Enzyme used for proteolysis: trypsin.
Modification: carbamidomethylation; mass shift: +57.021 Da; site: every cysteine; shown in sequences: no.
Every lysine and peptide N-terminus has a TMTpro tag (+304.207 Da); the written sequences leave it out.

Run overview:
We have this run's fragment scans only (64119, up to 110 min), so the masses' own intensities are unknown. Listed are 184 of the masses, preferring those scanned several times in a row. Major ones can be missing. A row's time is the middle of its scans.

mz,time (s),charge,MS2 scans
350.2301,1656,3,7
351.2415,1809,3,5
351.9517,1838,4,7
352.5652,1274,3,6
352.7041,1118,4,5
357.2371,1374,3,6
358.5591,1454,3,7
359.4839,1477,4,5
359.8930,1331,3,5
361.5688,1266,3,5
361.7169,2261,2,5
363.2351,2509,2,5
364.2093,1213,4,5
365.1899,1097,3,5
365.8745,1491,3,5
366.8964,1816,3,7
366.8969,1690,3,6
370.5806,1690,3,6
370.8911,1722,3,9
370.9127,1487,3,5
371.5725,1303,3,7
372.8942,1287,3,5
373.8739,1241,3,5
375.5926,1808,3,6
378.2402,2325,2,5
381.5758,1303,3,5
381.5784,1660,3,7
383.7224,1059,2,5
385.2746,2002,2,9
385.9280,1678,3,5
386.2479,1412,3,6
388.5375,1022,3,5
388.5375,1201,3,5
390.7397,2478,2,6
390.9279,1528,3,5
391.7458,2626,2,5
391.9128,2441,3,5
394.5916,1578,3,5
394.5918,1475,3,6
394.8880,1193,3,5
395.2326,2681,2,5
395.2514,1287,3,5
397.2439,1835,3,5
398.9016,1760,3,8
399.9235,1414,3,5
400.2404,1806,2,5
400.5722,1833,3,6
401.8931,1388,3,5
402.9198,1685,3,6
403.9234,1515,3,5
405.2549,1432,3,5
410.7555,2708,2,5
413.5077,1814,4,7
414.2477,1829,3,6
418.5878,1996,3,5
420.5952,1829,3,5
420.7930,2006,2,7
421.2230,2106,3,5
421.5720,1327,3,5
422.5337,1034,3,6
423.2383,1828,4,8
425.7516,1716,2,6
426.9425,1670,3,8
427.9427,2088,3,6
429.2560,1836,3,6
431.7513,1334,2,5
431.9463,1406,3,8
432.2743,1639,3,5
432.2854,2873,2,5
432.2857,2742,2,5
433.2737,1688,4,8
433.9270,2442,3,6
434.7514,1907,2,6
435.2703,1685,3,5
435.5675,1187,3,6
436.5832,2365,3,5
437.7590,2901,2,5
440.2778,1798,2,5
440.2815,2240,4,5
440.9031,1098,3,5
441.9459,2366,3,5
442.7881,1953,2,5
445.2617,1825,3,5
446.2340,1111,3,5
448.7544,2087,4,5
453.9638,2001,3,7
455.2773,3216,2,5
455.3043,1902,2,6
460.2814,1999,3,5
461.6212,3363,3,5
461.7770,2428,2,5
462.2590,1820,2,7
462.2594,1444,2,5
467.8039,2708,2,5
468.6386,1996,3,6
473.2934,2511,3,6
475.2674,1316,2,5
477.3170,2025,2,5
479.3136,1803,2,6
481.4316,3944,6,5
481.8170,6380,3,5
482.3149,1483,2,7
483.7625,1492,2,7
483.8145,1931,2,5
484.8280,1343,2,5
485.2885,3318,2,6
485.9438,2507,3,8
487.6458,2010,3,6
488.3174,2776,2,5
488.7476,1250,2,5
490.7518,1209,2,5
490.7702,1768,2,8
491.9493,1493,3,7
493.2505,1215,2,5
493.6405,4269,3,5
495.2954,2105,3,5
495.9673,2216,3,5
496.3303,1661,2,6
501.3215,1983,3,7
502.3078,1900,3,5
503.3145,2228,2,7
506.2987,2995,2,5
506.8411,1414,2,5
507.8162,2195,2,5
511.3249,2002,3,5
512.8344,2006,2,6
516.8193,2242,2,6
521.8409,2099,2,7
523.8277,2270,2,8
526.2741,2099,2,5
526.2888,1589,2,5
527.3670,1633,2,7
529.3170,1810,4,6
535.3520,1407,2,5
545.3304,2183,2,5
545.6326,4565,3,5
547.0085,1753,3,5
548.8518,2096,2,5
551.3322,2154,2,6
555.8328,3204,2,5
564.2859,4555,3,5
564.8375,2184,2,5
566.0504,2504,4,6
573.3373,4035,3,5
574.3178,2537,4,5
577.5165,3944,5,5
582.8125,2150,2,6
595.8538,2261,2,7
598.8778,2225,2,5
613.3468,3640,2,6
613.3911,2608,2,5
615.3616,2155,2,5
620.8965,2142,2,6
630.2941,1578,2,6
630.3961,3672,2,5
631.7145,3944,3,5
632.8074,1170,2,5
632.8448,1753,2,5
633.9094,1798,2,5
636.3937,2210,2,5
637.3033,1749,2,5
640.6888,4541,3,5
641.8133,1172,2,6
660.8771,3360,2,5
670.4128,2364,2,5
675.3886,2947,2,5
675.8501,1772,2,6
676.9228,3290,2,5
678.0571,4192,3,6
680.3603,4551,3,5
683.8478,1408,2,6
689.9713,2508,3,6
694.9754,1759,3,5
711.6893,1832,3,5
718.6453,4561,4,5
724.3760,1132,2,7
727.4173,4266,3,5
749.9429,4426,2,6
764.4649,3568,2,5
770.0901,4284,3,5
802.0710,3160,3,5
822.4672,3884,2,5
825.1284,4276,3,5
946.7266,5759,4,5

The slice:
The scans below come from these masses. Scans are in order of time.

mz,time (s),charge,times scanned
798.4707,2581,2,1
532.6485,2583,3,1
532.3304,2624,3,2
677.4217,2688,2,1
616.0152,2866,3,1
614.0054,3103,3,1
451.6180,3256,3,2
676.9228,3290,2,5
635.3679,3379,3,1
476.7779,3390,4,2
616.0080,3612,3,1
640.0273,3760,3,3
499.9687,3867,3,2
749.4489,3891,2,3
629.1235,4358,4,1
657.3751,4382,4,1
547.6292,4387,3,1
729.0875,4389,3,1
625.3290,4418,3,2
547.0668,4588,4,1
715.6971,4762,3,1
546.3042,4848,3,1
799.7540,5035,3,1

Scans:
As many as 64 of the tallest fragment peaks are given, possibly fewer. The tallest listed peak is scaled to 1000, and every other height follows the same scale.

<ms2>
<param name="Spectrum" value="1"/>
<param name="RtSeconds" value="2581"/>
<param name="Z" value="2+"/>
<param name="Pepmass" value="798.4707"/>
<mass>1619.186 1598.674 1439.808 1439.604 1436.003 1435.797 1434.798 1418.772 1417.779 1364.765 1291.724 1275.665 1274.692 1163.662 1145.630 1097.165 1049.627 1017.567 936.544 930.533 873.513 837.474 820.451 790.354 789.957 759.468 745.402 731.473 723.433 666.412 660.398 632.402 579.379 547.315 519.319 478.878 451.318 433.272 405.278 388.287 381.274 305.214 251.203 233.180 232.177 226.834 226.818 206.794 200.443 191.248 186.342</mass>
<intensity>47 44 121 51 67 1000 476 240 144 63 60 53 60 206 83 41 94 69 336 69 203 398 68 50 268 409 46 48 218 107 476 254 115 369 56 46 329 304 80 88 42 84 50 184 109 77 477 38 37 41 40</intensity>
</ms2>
Peak annotations:
y1 451.318
y2 579.379
y3 666.412
y4 723.433
y5 837.474
y6 936.544
y7 1049.627
y8 1163.662
b1 433.272
b2 547.315
b3 660.398
b4 759.468
b5 873.513
b6 930.533
b7 1017.567
b8 1145.630
y5-NH3 820.451
a1 405.278
a2 519.319
a3 632.402
a4 731.473
precursor-NH3++ 789.957
whole tag 305.214
Proposed sequence: QNIVNGSQK (99%)

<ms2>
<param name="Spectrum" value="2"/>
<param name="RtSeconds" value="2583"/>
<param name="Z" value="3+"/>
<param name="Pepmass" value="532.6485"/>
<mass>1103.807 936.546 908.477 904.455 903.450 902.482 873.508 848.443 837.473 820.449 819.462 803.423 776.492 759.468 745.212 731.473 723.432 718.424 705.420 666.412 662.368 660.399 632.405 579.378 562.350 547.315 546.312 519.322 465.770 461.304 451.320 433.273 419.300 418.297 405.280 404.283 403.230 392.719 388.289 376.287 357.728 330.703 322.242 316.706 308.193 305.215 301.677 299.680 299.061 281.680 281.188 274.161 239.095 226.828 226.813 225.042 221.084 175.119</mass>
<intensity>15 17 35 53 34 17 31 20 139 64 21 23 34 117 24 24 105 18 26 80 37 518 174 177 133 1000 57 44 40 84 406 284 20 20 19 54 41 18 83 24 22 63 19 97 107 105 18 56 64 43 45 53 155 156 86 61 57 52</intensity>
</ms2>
Same neutral mass as scan 1, at another charge and at about the same time. Recurring here: that scan's b4, b5, y1, y2, y3, y4, y5 and y6.
Peak annotations:
y1 451.320
y2 579.378
y3 666.412
y4 723.432
y5 837.473
y6 936.546
b1 433.273
b2 547.315
b3 660.399
b4 759.468
b5 873.508
y2-NH3 562.350
y2-NH3++ 281.680
y4-H2O 705.420
y5-H2O 819.462
y5-NH3 820.449
a1 405.280
a2 519.322
a3 632.405
a4 731.473
whole tag 305.215
Proposed sequence: QNIVNGSQK (99%)

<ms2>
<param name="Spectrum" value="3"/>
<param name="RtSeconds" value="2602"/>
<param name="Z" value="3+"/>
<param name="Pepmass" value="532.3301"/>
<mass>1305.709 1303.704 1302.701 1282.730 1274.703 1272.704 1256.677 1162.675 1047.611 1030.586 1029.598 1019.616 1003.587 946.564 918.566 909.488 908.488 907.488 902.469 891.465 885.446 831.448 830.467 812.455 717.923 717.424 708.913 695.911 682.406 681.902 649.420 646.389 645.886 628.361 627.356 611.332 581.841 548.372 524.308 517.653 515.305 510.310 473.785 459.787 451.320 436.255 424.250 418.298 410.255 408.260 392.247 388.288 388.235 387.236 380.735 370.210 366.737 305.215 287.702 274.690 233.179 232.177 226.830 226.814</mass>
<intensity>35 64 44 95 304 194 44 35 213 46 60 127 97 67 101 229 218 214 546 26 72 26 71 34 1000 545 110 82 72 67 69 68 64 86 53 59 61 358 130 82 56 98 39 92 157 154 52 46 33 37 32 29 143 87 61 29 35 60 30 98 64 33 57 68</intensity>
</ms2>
Peak annotations:
y1 451.320
y2 548.372
y2++ 274.690
y3 649.420
b1 418.298
b2++ 287.702
b4++ 380.735
b5++ 424.250
b6 946.564
b6++ 473.785
b7 1047.611
b7++ 524.308
b5-NH3 830.467
b7-H2O 1029.598
b7-NH3 1030.586
b7-H2O++ 515.305
a6 918.566
a7 1019.616
whole tag 305.215
Proposed sequence: IRGESVTPK (99%)

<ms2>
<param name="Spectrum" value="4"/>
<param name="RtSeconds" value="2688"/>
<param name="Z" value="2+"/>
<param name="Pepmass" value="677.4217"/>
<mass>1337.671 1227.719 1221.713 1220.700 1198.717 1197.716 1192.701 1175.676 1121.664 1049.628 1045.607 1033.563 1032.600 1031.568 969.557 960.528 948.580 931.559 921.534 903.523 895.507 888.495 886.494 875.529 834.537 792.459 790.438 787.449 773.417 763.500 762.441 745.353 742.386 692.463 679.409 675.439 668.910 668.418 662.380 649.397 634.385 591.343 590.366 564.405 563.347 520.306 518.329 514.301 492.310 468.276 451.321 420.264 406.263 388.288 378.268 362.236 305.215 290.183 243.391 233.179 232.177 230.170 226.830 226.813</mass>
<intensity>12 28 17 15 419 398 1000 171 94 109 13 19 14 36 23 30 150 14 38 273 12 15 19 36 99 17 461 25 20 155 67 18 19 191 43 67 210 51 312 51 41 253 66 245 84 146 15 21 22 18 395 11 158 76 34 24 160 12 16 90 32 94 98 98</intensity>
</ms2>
Peak annotations:
y1 451.321
y2 564.405
y3 692.463
y4 763.500
y5 834.537
y6 948.580
b1 406.263
b2 520.306
b3 591.343
b4 662.380
b5 790.438
b6 903.523
y3-NH3 675.439
y6-NH3 931.559
b5-NH3 773.417
b6-NH3 886.494
a1 378.268
a2 492.310
a3 563.347
a4 634.385
a5 762.441
a6 875.529
precursor-H2O++ 668.418
precursor-NH3++ 668.910
whole tag 305.215
Proposed sequence: TNAAQLK (99%)

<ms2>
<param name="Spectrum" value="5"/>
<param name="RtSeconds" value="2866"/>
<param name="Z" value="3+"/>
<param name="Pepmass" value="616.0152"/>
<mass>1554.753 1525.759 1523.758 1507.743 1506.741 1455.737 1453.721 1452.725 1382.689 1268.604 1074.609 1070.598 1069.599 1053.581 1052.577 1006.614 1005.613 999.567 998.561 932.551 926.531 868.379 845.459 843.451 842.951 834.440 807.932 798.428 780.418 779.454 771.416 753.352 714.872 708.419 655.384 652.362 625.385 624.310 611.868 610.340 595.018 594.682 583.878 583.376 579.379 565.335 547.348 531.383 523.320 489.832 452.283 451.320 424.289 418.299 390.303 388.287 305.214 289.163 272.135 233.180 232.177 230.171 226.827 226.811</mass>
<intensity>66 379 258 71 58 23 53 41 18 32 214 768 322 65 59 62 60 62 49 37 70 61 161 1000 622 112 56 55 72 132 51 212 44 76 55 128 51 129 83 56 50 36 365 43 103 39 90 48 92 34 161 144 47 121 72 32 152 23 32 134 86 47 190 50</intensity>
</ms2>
Peak annotations:
y2 289.163
y5 624.310
y6 753.352
y7 868.379
y9++ 714.872
b1 418.299
b3++ 489.832
b4++ 547.348
b5++ 611.868
b6++ 655.384
y2-NH3 272.135
a1 390.303
precursor-NH3+++ 610.340
whole tag 305.214
Proposed sequence: IQKDESFTNR (90%)

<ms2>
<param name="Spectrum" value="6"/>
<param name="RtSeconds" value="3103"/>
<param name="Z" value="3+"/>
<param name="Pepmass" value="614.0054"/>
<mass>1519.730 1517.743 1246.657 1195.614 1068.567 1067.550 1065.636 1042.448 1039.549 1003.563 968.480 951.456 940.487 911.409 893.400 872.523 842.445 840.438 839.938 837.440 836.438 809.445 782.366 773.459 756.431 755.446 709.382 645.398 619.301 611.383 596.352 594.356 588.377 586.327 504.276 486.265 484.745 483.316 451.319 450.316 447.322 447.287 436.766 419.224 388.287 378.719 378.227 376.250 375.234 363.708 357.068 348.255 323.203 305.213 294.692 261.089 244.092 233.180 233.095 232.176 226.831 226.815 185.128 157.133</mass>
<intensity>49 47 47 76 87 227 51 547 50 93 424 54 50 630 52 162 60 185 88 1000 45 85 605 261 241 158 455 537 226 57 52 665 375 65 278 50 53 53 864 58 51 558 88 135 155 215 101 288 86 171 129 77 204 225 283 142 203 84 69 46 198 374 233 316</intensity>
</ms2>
Peak annotations:
y1 451.319
y2 588.377
y2++ 294.692
y3 645.398
y3++ 323.203
y4 773.459
y5 872.523
y5++ 436.766
y6 1003.563
y8 1246.657
b1 376.250
b2 447.287
b3 594.356
b4 709.382
b5 837.440
b6 968.480
b7 1067.550
b8 1195.614
y4-H2O 755.446
y4-NH3 756.431
y4-NH3++ 378.719
b6-NH3 951.456
a1 348.255
a5 809.445
a6 940.487
a7 1039.549
internal N[Deamidated]Q 244.092
whole tag 305.213
Proposed sequence: AAFN[Deamidated]QMVQGHK (98%)

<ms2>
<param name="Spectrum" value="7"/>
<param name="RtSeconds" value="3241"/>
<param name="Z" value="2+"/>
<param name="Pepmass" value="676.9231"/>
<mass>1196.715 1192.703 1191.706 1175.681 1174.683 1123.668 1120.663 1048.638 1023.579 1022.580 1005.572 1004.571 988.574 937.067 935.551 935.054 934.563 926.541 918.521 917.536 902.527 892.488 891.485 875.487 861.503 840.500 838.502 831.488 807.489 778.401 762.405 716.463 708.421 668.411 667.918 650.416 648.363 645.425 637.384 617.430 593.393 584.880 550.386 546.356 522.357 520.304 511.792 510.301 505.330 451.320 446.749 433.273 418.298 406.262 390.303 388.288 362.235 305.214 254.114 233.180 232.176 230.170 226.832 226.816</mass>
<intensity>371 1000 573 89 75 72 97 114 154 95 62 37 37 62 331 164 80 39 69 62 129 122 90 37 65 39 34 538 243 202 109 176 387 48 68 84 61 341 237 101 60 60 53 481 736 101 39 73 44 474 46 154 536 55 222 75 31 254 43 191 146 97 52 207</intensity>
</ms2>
Peak annotations:
y1 451.320
y2 522.357
y3 637.384
y4 708.421
y5 807.489
y6 935.551
b1 418.298
b2 546.356
b3 645.425
b4 716.463
b5 831.488
b6 902.527
y2-NH3 505.330
y6-H2O 917.536
y6-NH3 918.521
a1 390.303
a3 617.430
precursor-H2O++ 667.918
precursor-NH3++ 668.411
whole tag 305.214
Proposed sequence: LQVADAK (99%)

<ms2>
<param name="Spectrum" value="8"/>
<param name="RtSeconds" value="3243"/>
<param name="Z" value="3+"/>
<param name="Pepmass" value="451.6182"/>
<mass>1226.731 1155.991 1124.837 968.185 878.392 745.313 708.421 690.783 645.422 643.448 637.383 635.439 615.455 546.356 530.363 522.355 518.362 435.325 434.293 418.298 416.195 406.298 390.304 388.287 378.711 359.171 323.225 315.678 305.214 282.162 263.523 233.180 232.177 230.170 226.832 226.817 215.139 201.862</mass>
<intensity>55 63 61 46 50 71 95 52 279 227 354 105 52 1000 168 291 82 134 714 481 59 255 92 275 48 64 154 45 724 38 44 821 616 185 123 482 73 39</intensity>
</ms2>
The same neutral mass as scan 7, in a different charge state and at about the same time. Shared peaks include scan 7's b1, b2, b3, y2, y3 and y4.
Peak annotations:
y2 522.355
y3 637.383
y4 708.421
b1 418.298
b2 546.356
b3 645.422
y1-NH3 434.293
a1 390.304
a2 518.362
whole tag 305.214
Proposed sequence: LQVADAK (98%)

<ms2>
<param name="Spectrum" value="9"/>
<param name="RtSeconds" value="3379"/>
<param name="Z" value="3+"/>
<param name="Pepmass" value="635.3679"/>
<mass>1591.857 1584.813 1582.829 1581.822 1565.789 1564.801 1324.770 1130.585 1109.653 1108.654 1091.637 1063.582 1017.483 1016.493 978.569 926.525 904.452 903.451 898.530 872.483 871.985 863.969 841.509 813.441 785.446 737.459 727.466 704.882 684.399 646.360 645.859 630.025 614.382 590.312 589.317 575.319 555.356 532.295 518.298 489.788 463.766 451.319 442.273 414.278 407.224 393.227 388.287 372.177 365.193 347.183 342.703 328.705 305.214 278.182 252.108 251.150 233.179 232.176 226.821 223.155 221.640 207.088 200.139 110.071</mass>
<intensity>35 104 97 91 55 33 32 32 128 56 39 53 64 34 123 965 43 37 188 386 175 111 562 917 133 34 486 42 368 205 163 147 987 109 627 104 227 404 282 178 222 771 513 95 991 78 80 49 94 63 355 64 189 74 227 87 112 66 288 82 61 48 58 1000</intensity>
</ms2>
Peak annotations:
y1 451.319
y2 614.382
y3 727.466
y4 841.509
y5 978.569
y5++ 489.788
b1 442.273
b1++ 221.640
b2 555.356
b2++ 278.182
b3 684.399
b3++ 342.703
b4 813.441
b4++ 407.224
b5 926.525
b5++ 463.766
b6 1063.582
b6++ 532.295
b7++ 589.317
b8++ 645.859
a1 414.278
a4 785.446
a5 898.530
internal LH-CO 223.155
internal LH 251.150
internal HN 252.108
internal LHN 365.193
internal LEE 372.177
immonium H 110.071
whole tag 305.214
b8++ M+1 646.360
Proposed sequence: HLEELHNLYK (50%) or HIEELHNLYK (50%)
The I/L forms fit the peaks equally well.

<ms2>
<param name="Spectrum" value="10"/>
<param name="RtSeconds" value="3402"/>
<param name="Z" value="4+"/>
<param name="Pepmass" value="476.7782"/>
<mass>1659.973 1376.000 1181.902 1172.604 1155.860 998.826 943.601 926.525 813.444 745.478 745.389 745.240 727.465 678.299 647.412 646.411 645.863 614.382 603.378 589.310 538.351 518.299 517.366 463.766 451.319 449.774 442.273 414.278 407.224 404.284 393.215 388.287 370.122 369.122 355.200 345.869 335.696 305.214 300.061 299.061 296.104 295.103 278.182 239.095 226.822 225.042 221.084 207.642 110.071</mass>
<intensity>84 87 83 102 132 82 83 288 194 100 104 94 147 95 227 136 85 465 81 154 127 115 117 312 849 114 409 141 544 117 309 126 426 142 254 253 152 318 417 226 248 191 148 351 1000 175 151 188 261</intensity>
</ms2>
Peak annotations:
y1 451.319
y2 614.382
y3 727.465
b1 442.273
b2++ 278.182
b4 813.444
b4++ 407.224
b5 926.525
b5++ 463.766
b6+++ 355.200
b7+++ 393.215
b8++ 645.863
a1 414.278
immonium H 110.071
whole tag 305.214
Proposed sequence: HLEELHNLYK (50%) or HIEELHNLYK (50%)
The I/L forms fit the peaks equally well.

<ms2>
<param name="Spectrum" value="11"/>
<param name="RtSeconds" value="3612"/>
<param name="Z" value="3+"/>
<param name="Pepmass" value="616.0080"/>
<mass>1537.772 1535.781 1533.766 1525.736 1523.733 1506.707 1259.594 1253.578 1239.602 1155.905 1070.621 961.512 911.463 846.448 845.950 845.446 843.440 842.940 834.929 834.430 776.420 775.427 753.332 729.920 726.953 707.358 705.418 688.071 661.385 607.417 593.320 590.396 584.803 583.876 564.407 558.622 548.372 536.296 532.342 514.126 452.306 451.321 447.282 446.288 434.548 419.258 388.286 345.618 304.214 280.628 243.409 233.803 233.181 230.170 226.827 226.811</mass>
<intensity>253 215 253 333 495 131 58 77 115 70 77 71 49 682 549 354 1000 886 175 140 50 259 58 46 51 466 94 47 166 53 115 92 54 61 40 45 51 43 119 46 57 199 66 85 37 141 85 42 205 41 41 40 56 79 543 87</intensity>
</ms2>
Peak annotations:
y1 451.321
y2 607.417
y2++ 304.214
y5++ 536.296
y6++ 593.320
b1 419.258
b2 532.342
b3 661.385
b4 775.427
b5 961.512
b7 1239.602
y2-NH3 590.396
y3-NH3 705.418
y6-NH3++ 584.803
Proposed sequence: NLENWYDRK (99%)

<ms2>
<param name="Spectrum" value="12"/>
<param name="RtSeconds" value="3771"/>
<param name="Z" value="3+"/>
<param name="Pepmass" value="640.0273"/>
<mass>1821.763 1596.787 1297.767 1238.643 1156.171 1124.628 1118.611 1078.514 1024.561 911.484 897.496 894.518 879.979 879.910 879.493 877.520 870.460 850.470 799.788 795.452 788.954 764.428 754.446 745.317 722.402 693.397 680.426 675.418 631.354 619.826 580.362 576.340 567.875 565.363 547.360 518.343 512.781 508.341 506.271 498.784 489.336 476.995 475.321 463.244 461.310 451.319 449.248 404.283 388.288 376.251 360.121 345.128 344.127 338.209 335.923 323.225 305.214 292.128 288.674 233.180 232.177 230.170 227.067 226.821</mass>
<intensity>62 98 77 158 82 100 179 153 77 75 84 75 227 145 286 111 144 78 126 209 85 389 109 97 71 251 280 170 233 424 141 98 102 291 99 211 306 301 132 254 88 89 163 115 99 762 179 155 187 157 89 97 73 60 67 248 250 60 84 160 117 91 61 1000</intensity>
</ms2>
Peak annotations:
y1 451.319
y2 508.341
y4 680.426
y5 795.452
y6 894.518
b1 461.310
b2 576.340
b2++ 288.674
b4++ 463.244
b5 1024.561
b5++ 512.781
b7 1238.643
b7++ 619.826
whole tag 305.214
Proposed sequence: RDWYVVDATGK (99%)

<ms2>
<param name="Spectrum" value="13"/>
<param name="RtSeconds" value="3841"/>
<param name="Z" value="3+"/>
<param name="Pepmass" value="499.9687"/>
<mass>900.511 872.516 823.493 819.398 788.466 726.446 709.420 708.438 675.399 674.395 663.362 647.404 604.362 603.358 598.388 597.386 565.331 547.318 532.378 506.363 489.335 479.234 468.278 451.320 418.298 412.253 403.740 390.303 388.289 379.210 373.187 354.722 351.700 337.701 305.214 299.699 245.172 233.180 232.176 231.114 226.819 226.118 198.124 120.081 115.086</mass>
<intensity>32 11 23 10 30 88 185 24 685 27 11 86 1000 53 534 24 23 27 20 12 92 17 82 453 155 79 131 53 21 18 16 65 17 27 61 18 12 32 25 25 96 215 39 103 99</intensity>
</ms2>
Peak annotations:
y1 451.320
y2 598.388
y2++ 299.699
y3 726.446
y4 823.493
y4++ 412.253
b1 418.298
b2 489.335
b3 604.362
b4 675.399
b6 900.511
y3-H2O 708.438
y3-NH3 709.420
y4-NH3++ 403.740
a1 390.303
a4 647.404
a6 872.516
internal PQ-CO 198.124
internal PQ 226.118
internal PQF 373.187
immonium F 120.081
whole tag 305.214
Proposed sequence: LADAPQFK (99%)

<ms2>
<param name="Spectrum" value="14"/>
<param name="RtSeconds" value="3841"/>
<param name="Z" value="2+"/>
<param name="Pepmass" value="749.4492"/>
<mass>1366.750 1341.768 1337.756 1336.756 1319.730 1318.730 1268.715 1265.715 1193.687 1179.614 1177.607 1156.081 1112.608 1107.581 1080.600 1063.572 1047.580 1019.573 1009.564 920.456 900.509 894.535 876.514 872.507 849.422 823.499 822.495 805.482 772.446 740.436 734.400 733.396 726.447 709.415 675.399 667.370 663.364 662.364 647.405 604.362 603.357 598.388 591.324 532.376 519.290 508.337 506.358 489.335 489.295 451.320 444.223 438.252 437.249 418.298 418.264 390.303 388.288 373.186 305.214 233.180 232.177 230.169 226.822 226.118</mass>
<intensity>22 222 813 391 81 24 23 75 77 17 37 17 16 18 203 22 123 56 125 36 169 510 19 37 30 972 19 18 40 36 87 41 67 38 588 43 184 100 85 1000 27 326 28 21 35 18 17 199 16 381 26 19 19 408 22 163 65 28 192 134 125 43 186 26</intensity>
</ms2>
The same neutral mass as scan 13, in a different charge state and at about the same time. The peaks in common include scan 13's b2, b3, b4, b6, y1, y2, y3 and y4.
Peak annotations:
y1 451.320
y2 598.388
y3 726.447
y4 823.499
y5 894.535
y6 1009.564
y7 1080.600
b1 418.298
b2 489.335
b3 604.362
b4 675.399
b5 772.446
b6 900.509
b7 1047.580
y3-NH3 709.415
y7-NH3 1063.572
a1 390.303
a4 647.405
internal PQ 226.118
internal PQF 373.186
internal APQF 444.223
whole tag 305.214
Proposed sequence: LADAPQFK (99%)

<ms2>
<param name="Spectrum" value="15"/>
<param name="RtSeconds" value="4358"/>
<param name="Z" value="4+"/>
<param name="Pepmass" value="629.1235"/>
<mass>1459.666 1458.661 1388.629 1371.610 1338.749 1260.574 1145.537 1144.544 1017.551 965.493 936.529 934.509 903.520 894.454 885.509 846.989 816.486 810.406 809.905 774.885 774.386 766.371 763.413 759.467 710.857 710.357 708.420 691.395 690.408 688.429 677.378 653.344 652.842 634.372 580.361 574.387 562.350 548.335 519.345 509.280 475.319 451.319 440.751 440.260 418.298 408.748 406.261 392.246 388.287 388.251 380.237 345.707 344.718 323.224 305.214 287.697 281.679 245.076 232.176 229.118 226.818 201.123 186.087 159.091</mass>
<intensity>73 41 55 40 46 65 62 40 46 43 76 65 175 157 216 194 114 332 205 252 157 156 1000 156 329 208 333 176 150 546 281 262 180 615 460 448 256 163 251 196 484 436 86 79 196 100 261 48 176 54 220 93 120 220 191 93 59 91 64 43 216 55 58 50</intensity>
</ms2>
Peak annotations:
y1 451.319
y2 580.361
y3 708.420
y5 936.529
b1 418.298
b2 475.319
b3 574.387
b4 688.429
b5 759.467
b6 816.486
b7 903.520
b11++ 846.989
y2-H2O 562.350
y2-H2O++ 281.679
y3-H2O 690.408
y3-NH3 691.395
y3-H2O++ 345.707
b7-H2O 885.509
internal EKD 677.378
whole tag 305.214
Proposed sequence: IGVNAGSLEKDLQEK (99%)

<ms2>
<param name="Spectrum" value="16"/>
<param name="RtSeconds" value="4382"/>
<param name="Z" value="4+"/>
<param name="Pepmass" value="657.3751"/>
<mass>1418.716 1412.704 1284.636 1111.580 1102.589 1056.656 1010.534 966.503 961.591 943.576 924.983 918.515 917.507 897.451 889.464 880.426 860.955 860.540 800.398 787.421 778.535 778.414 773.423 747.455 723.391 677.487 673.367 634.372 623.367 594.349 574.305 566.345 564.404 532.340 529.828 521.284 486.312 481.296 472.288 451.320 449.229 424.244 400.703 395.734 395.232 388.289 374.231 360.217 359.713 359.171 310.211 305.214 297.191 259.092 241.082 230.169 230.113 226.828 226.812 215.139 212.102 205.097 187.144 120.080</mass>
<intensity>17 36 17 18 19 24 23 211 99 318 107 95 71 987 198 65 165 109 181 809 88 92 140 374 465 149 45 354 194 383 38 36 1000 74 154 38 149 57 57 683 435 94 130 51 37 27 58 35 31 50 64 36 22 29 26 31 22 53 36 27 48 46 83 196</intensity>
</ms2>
Peak annotations:
y1 451.320
y2 564.404
y3 677.487
y4 778.535
b3++ 486.312
b4++ 529.828
b5++ 594.349
b7++ 723.391
b8++ 787.421
b9++ 860.955
b10++ 889.464
b11++ 924.983
b8-H2O++ 778.414
b12-H2O++ 966.503
internal TI-CO 187.144
internal FG 205.097
internal GAT-H2O 212.102
internal TI 215.139
internal GAT 230.113
internal EE-H2O 241.082
internal EE 259.092
immonium F 120.080
whole tag 305.214
Proposed sequence: SKFSEEEQFGATIIK (99%)
Probably mixed in: ESILLTIPPGSQAGQR (3+), giving b3 634.372, b4 747.455, y8 800.398, b5 860.540, y9 897.451, b6 961.591, y10 1010.534, y11 1111.580

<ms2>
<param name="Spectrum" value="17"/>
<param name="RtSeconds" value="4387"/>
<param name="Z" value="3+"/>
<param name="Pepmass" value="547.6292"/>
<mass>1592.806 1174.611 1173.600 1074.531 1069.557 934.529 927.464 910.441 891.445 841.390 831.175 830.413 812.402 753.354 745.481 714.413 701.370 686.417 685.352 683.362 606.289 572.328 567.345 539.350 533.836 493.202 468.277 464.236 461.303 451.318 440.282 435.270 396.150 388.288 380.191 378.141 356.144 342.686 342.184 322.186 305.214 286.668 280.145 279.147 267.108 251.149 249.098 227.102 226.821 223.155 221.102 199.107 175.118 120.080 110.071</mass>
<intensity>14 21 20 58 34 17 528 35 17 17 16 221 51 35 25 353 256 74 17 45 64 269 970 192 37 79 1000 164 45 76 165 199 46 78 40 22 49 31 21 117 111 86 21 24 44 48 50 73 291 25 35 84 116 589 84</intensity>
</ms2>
Peak annotations:
y1 175.118
y2 322.186
y3 435.270
y4 572.328
y4++ 286.668
y5 701.370
y6 830.413
y7 927.464
y7++ 464.236
y8 1074.531
y9 1173.600
b1 468.277
b2 567.345
b3 714.413
b6 1069.557
y5-H2O 683.362
y5-H2O++ 342.184
y6-H2O 812.402
y7-NH3 910.441
a1 440.282
a2 539.350
a3 686.417
internal PE-CO 199.107
internal HL-CO 223.155
internal PE 227.102
internal EH-H2O 249.098
internal HL 251.149
internal EH 267.108
internal PEE 356.144
internal EEH-H2O 378.141
internal EHL 380.191
internal EEH 396.150
internal PEEH 493.202
internal PEEHL 606.289
internal PEEHLF 753.354
immonium H 110.071
immonium F 120.080
whole tag 305.214
y9 M+1 1174.611
Proposed sequence: YVFPEEHLFR (99%)

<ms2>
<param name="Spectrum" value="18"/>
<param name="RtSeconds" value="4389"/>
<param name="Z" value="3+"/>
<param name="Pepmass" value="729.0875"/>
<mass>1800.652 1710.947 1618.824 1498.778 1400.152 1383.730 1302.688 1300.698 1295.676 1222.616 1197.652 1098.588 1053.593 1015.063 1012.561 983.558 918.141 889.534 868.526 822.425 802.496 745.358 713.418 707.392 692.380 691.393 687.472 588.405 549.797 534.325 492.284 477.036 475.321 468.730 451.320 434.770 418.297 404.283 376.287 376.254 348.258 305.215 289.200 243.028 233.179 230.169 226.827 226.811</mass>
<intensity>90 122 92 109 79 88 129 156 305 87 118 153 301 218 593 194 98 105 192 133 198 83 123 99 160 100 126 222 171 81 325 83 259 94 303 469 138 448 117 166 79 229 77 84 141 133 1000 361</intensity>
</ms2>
Peak annotations:
y4 868.526
y4++ 434.770
y5 983.558
y5++ 492.284
y6 1098.588
y6++ 549.797
y7 1197.652
y9++ 692.380
y10 1498.778
y12 1710.947
b1 376.254
b2 475.321
b3 588.405
b4 687.472
b5 802.496
b6 889.534
a1 348.258
whole tag 305.215
Proposed sequence: AVLVDSVVDDKFNR (99%)

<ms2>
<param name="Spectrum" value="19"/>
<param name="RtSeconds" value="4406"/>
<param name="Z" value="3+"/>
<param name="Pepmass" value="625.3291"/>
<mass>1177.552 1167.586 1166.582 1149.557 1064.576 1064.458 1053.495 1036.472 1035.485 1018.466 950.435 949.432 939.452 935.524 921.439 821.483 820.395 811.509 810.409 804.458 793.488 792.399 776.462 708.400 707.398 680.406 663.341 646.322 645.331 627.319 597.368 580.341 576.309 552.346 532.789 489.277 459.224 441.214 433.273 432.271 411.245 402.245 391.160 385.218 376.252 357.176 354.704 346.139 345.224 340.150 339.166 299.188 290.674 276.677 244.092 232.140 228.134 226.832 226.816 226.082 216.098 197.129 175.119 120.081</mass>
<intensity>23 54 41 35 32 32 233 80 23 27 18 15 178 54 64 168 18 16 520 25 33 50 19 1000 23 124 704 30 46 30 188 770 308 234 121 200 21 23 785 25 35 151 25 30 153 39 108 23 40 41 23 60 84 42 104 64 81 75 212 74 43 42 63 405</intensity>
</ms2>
Peak annotations:
y1 175.119
y2 232.140
y3 345.224
y4 402.245
y5 489.277
y6 576.309
y7 663.341
y8 810.409
y9 939.452
y10 1053.495
y11 1166.582
b1 376.252
b2 433.273
b3 580.341
b4 708.400
b5 821.483
b6 935.524
b7 1064.576
y4-NH3 385.218
y7-H2O 645.331
y8-H2O 792.399
y9-H2O 921.439
y10-H2O 1035.485
y10-NH3 1036.472
y11-NH3 1149.557
b5-NH3 804.458
a3 552.346
a4 680.406
a5 793.488
internal NE-CO 216.098
internal NE-H2O 226.082
internal LN 228.134
internal NE 244.092
internal LNE-H2O 339.166
internal LNE 357.176
internal NEF 391.160
immonium F 120.081
y11 M+1 1167.586
Proposed sequence: AGFQLNEFSSSGLGR (99%)

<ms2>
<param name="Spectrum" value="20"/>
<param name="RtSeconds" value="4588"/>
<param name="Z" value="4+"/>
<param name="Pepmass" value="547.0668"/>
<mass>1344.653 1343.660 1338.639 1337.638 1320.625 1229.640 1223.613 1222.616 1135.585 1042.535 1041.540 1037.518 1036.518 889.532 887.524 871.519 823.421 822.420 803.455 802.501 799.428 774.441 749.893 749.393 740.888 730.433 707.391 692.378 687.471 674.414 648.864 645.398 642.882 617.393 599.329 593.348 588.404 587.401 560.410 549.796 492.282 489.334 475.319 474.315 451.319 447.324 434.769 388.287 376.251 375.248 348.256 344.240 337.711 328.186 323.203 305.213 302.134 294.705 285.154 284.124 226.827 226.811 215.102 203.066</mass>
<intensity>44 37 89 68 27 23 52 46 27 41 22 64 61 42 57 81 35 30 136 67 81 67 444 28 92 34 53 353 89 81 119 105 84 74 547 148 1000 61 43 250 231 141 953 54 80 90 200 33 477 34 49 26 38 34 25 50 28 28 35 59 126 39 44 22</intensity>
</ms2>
The same neutral mass as scan 18, at another charge, but 3 min later. The peaks in common include that scan's b3, b4, b5, b6, y4++, y5++, y6++ and y9++.
Peak annotations:
y4++ 434.769
y5++ 492.282
y6++ 549.796
y7++ 599.329
y8++ 648.864
y9++ 692.378
y10++ 749.893
y11++ 799.428
b1 376.251
b2 475.319
b3 588.404
b4 687.471
b5 802.501
b6 889.532
y10-H2O++ 740.888
b6-H2O 871.519
a1 348.256
a2 447.324
a3 560.410
internal DS 203.066
internal VD 215.102
internal VDS-H2O 284.124
internal VDS 302.134
internal LVD 328.186
whole tag 305.213
Proposed sequence: AVLVDSVVDDKFNR (99%)
Probably mixed in: ALQGEVVGQILEGHK (4+), giving y1 451.319, b2 489.334, b3 617.393, y3 645.398, b4 674.414, y4 774.441, b5 803.455, y5 887.524

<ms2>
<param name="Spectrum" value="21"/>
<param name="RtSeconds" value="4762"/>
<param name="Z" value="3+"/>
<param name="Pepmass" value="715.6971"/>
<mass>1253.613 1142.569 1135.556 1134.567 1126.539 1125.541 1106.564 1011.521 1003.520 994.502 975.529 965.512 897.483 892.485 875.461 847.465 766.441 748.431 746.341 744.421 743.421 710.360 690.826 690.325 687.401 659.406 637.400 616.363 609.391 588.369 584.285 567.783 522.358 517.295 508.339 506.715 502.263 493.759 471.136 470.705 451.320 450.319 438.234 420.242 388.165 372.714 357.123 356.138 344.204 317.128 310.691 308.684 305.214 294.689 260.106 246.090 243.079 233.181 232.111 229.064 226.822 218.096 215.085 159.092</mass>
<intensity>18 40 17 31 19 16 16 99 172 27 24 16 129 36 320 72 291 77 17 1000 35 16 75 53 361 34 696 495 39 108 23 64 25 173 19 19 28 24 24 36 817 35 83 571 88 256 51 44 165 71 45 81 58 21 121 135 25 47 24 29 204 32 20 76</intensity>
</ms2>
Peak annotations:
y1 451.320
y2 637.400
y3 766.441
y4 897.483
y5 1011.521
y6 1142.569
b1 420.242
b2 517.295
b3 616.363
b4 687.401
b5 744.421
b6 875.461
b7 1003.520
b8 1134.567
y2-NH3++ 310.691
y3-H2O 748.431
y5-NH3 994.502
y6-NH3 1125.541
a3 588.369
a4 659.406
a6 847.465
a7 975.529
a8 1106.564
internal MN-CO 218.096
internal MQ-CO 232.111
internal MN 246.090
internal MQ 260.106
internal GMQ 317.128
internal AGMQ 388.165
internal PVAGMQ 584.285
immonium W 159.092
whole tag 305.214
y6-NH3 M+1 1126.539
Proposed sequence: DPVAGMQMNMEWK (99%)

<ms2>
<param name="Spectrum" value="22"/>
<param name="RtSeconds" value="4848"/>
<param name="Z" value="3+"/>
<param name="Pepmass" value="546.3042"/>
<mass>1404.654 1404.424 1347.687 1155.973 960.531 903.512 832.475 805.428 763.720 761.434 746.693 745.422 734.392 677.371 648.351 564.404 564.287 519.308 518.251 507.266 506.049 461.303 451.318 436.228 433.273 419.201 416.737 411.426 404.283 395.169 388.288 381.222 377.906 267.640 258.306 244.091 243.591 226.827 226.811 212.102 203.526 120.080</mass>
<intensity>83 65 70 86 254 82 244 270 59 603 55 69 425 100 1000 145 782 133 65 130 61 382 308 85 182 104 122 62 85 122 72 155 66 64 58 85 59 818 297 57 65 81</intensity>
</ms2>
Peak annotations:
y4 436.228
y5 507.266
y6 564.287
y7 677.371
y8 734.392
y9 805.428
b1 404.283
b2 519.308
b3 648.351
b4 761.434
b5 832.475
b6 903.512
b7 960.531
y4-NH3 419.201
immonium F 120.080
Proposed sequence: VDELAAGIGAFGGR (80%) or VDELAAGLGAFGGR (15%)
The I/L forms fit the peaks equally well.

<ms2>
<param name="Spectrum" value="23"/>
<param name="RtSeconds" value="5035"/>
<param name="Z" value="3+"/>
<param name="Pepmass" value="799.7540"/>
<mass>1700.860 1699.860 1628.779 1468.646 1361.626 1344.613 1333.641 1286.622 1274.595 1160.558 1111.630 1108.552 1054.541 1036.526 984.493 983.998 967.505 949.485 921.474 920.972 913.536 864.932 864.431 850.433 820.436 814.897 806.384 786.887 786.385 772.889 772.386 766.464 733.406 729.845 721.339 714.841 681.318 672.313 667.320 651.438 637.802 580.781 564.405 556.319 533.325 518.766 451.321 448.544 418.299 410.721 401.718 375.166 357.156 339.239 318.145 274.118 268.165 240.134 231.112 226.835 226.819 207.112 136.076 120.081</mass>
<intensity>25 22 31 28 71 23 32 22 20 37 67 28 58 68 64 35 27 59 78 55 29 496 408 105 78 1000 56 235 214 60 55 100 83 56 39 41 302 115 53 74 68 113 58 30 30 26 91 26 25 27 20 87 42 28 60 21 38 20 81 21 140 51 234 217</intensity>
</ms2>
Peak annotations:
y1 451.321
y2 564.405
y3 651.438
y4 766.464
y5 913.536
y7 1111.630
y7++ 556.319
b1 418.299
b2 533.325
b4 733.406
b5 820.436
b6 967.505
b7 1054.541
b9 1286.622
b6-H2O 949.485
b7-H2O 1036.526
immonium F 120.081
Proposed sequence: IDAESFSMTPTFN[Deamidated]SLK (99%)

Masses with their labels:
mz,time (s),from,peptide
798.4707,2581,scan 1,QNIVNGSQK
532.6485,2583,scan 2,QNIVNGSQK
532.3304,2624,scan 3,IRGESVTPK
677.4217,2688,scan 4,TNAAQLK
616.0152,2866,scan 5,IQKDESFTNR
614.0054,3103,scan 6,AAFN[Deamidated]QMVQGHK
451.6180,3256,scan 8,LQVADAK
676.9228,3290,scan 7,LQVADAK
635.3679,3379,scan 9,HLEELHNLYK (I or L uncertain)
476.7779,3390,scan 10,HLEELHNLYK (I or L uncertain)
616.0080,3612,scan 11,NLENWYDRK
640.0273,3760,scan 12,RDWYVVDATGK
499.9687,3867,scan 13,LADAPQFK
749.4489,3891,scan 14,LADAPQFK
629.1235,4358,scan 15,IGVNAGSLEKDLQEK
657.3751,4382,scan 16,SKFSEEEQFGATIIK
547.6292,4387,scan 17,YVFPEEHLFR
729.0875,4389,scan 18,AVLVDSVVDDKFNR
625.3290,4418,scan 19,AGFQLNEFSSSGLGR
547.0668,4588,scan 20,AVLVDSVVDDKFNR
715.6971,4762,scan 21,DPVAGMQMNMEWK
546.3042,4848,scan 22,VDELAAGIGAFGGR (I or L uncertain)
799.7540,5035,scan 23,IDAESFSMTPTFN[Deamidated]SLK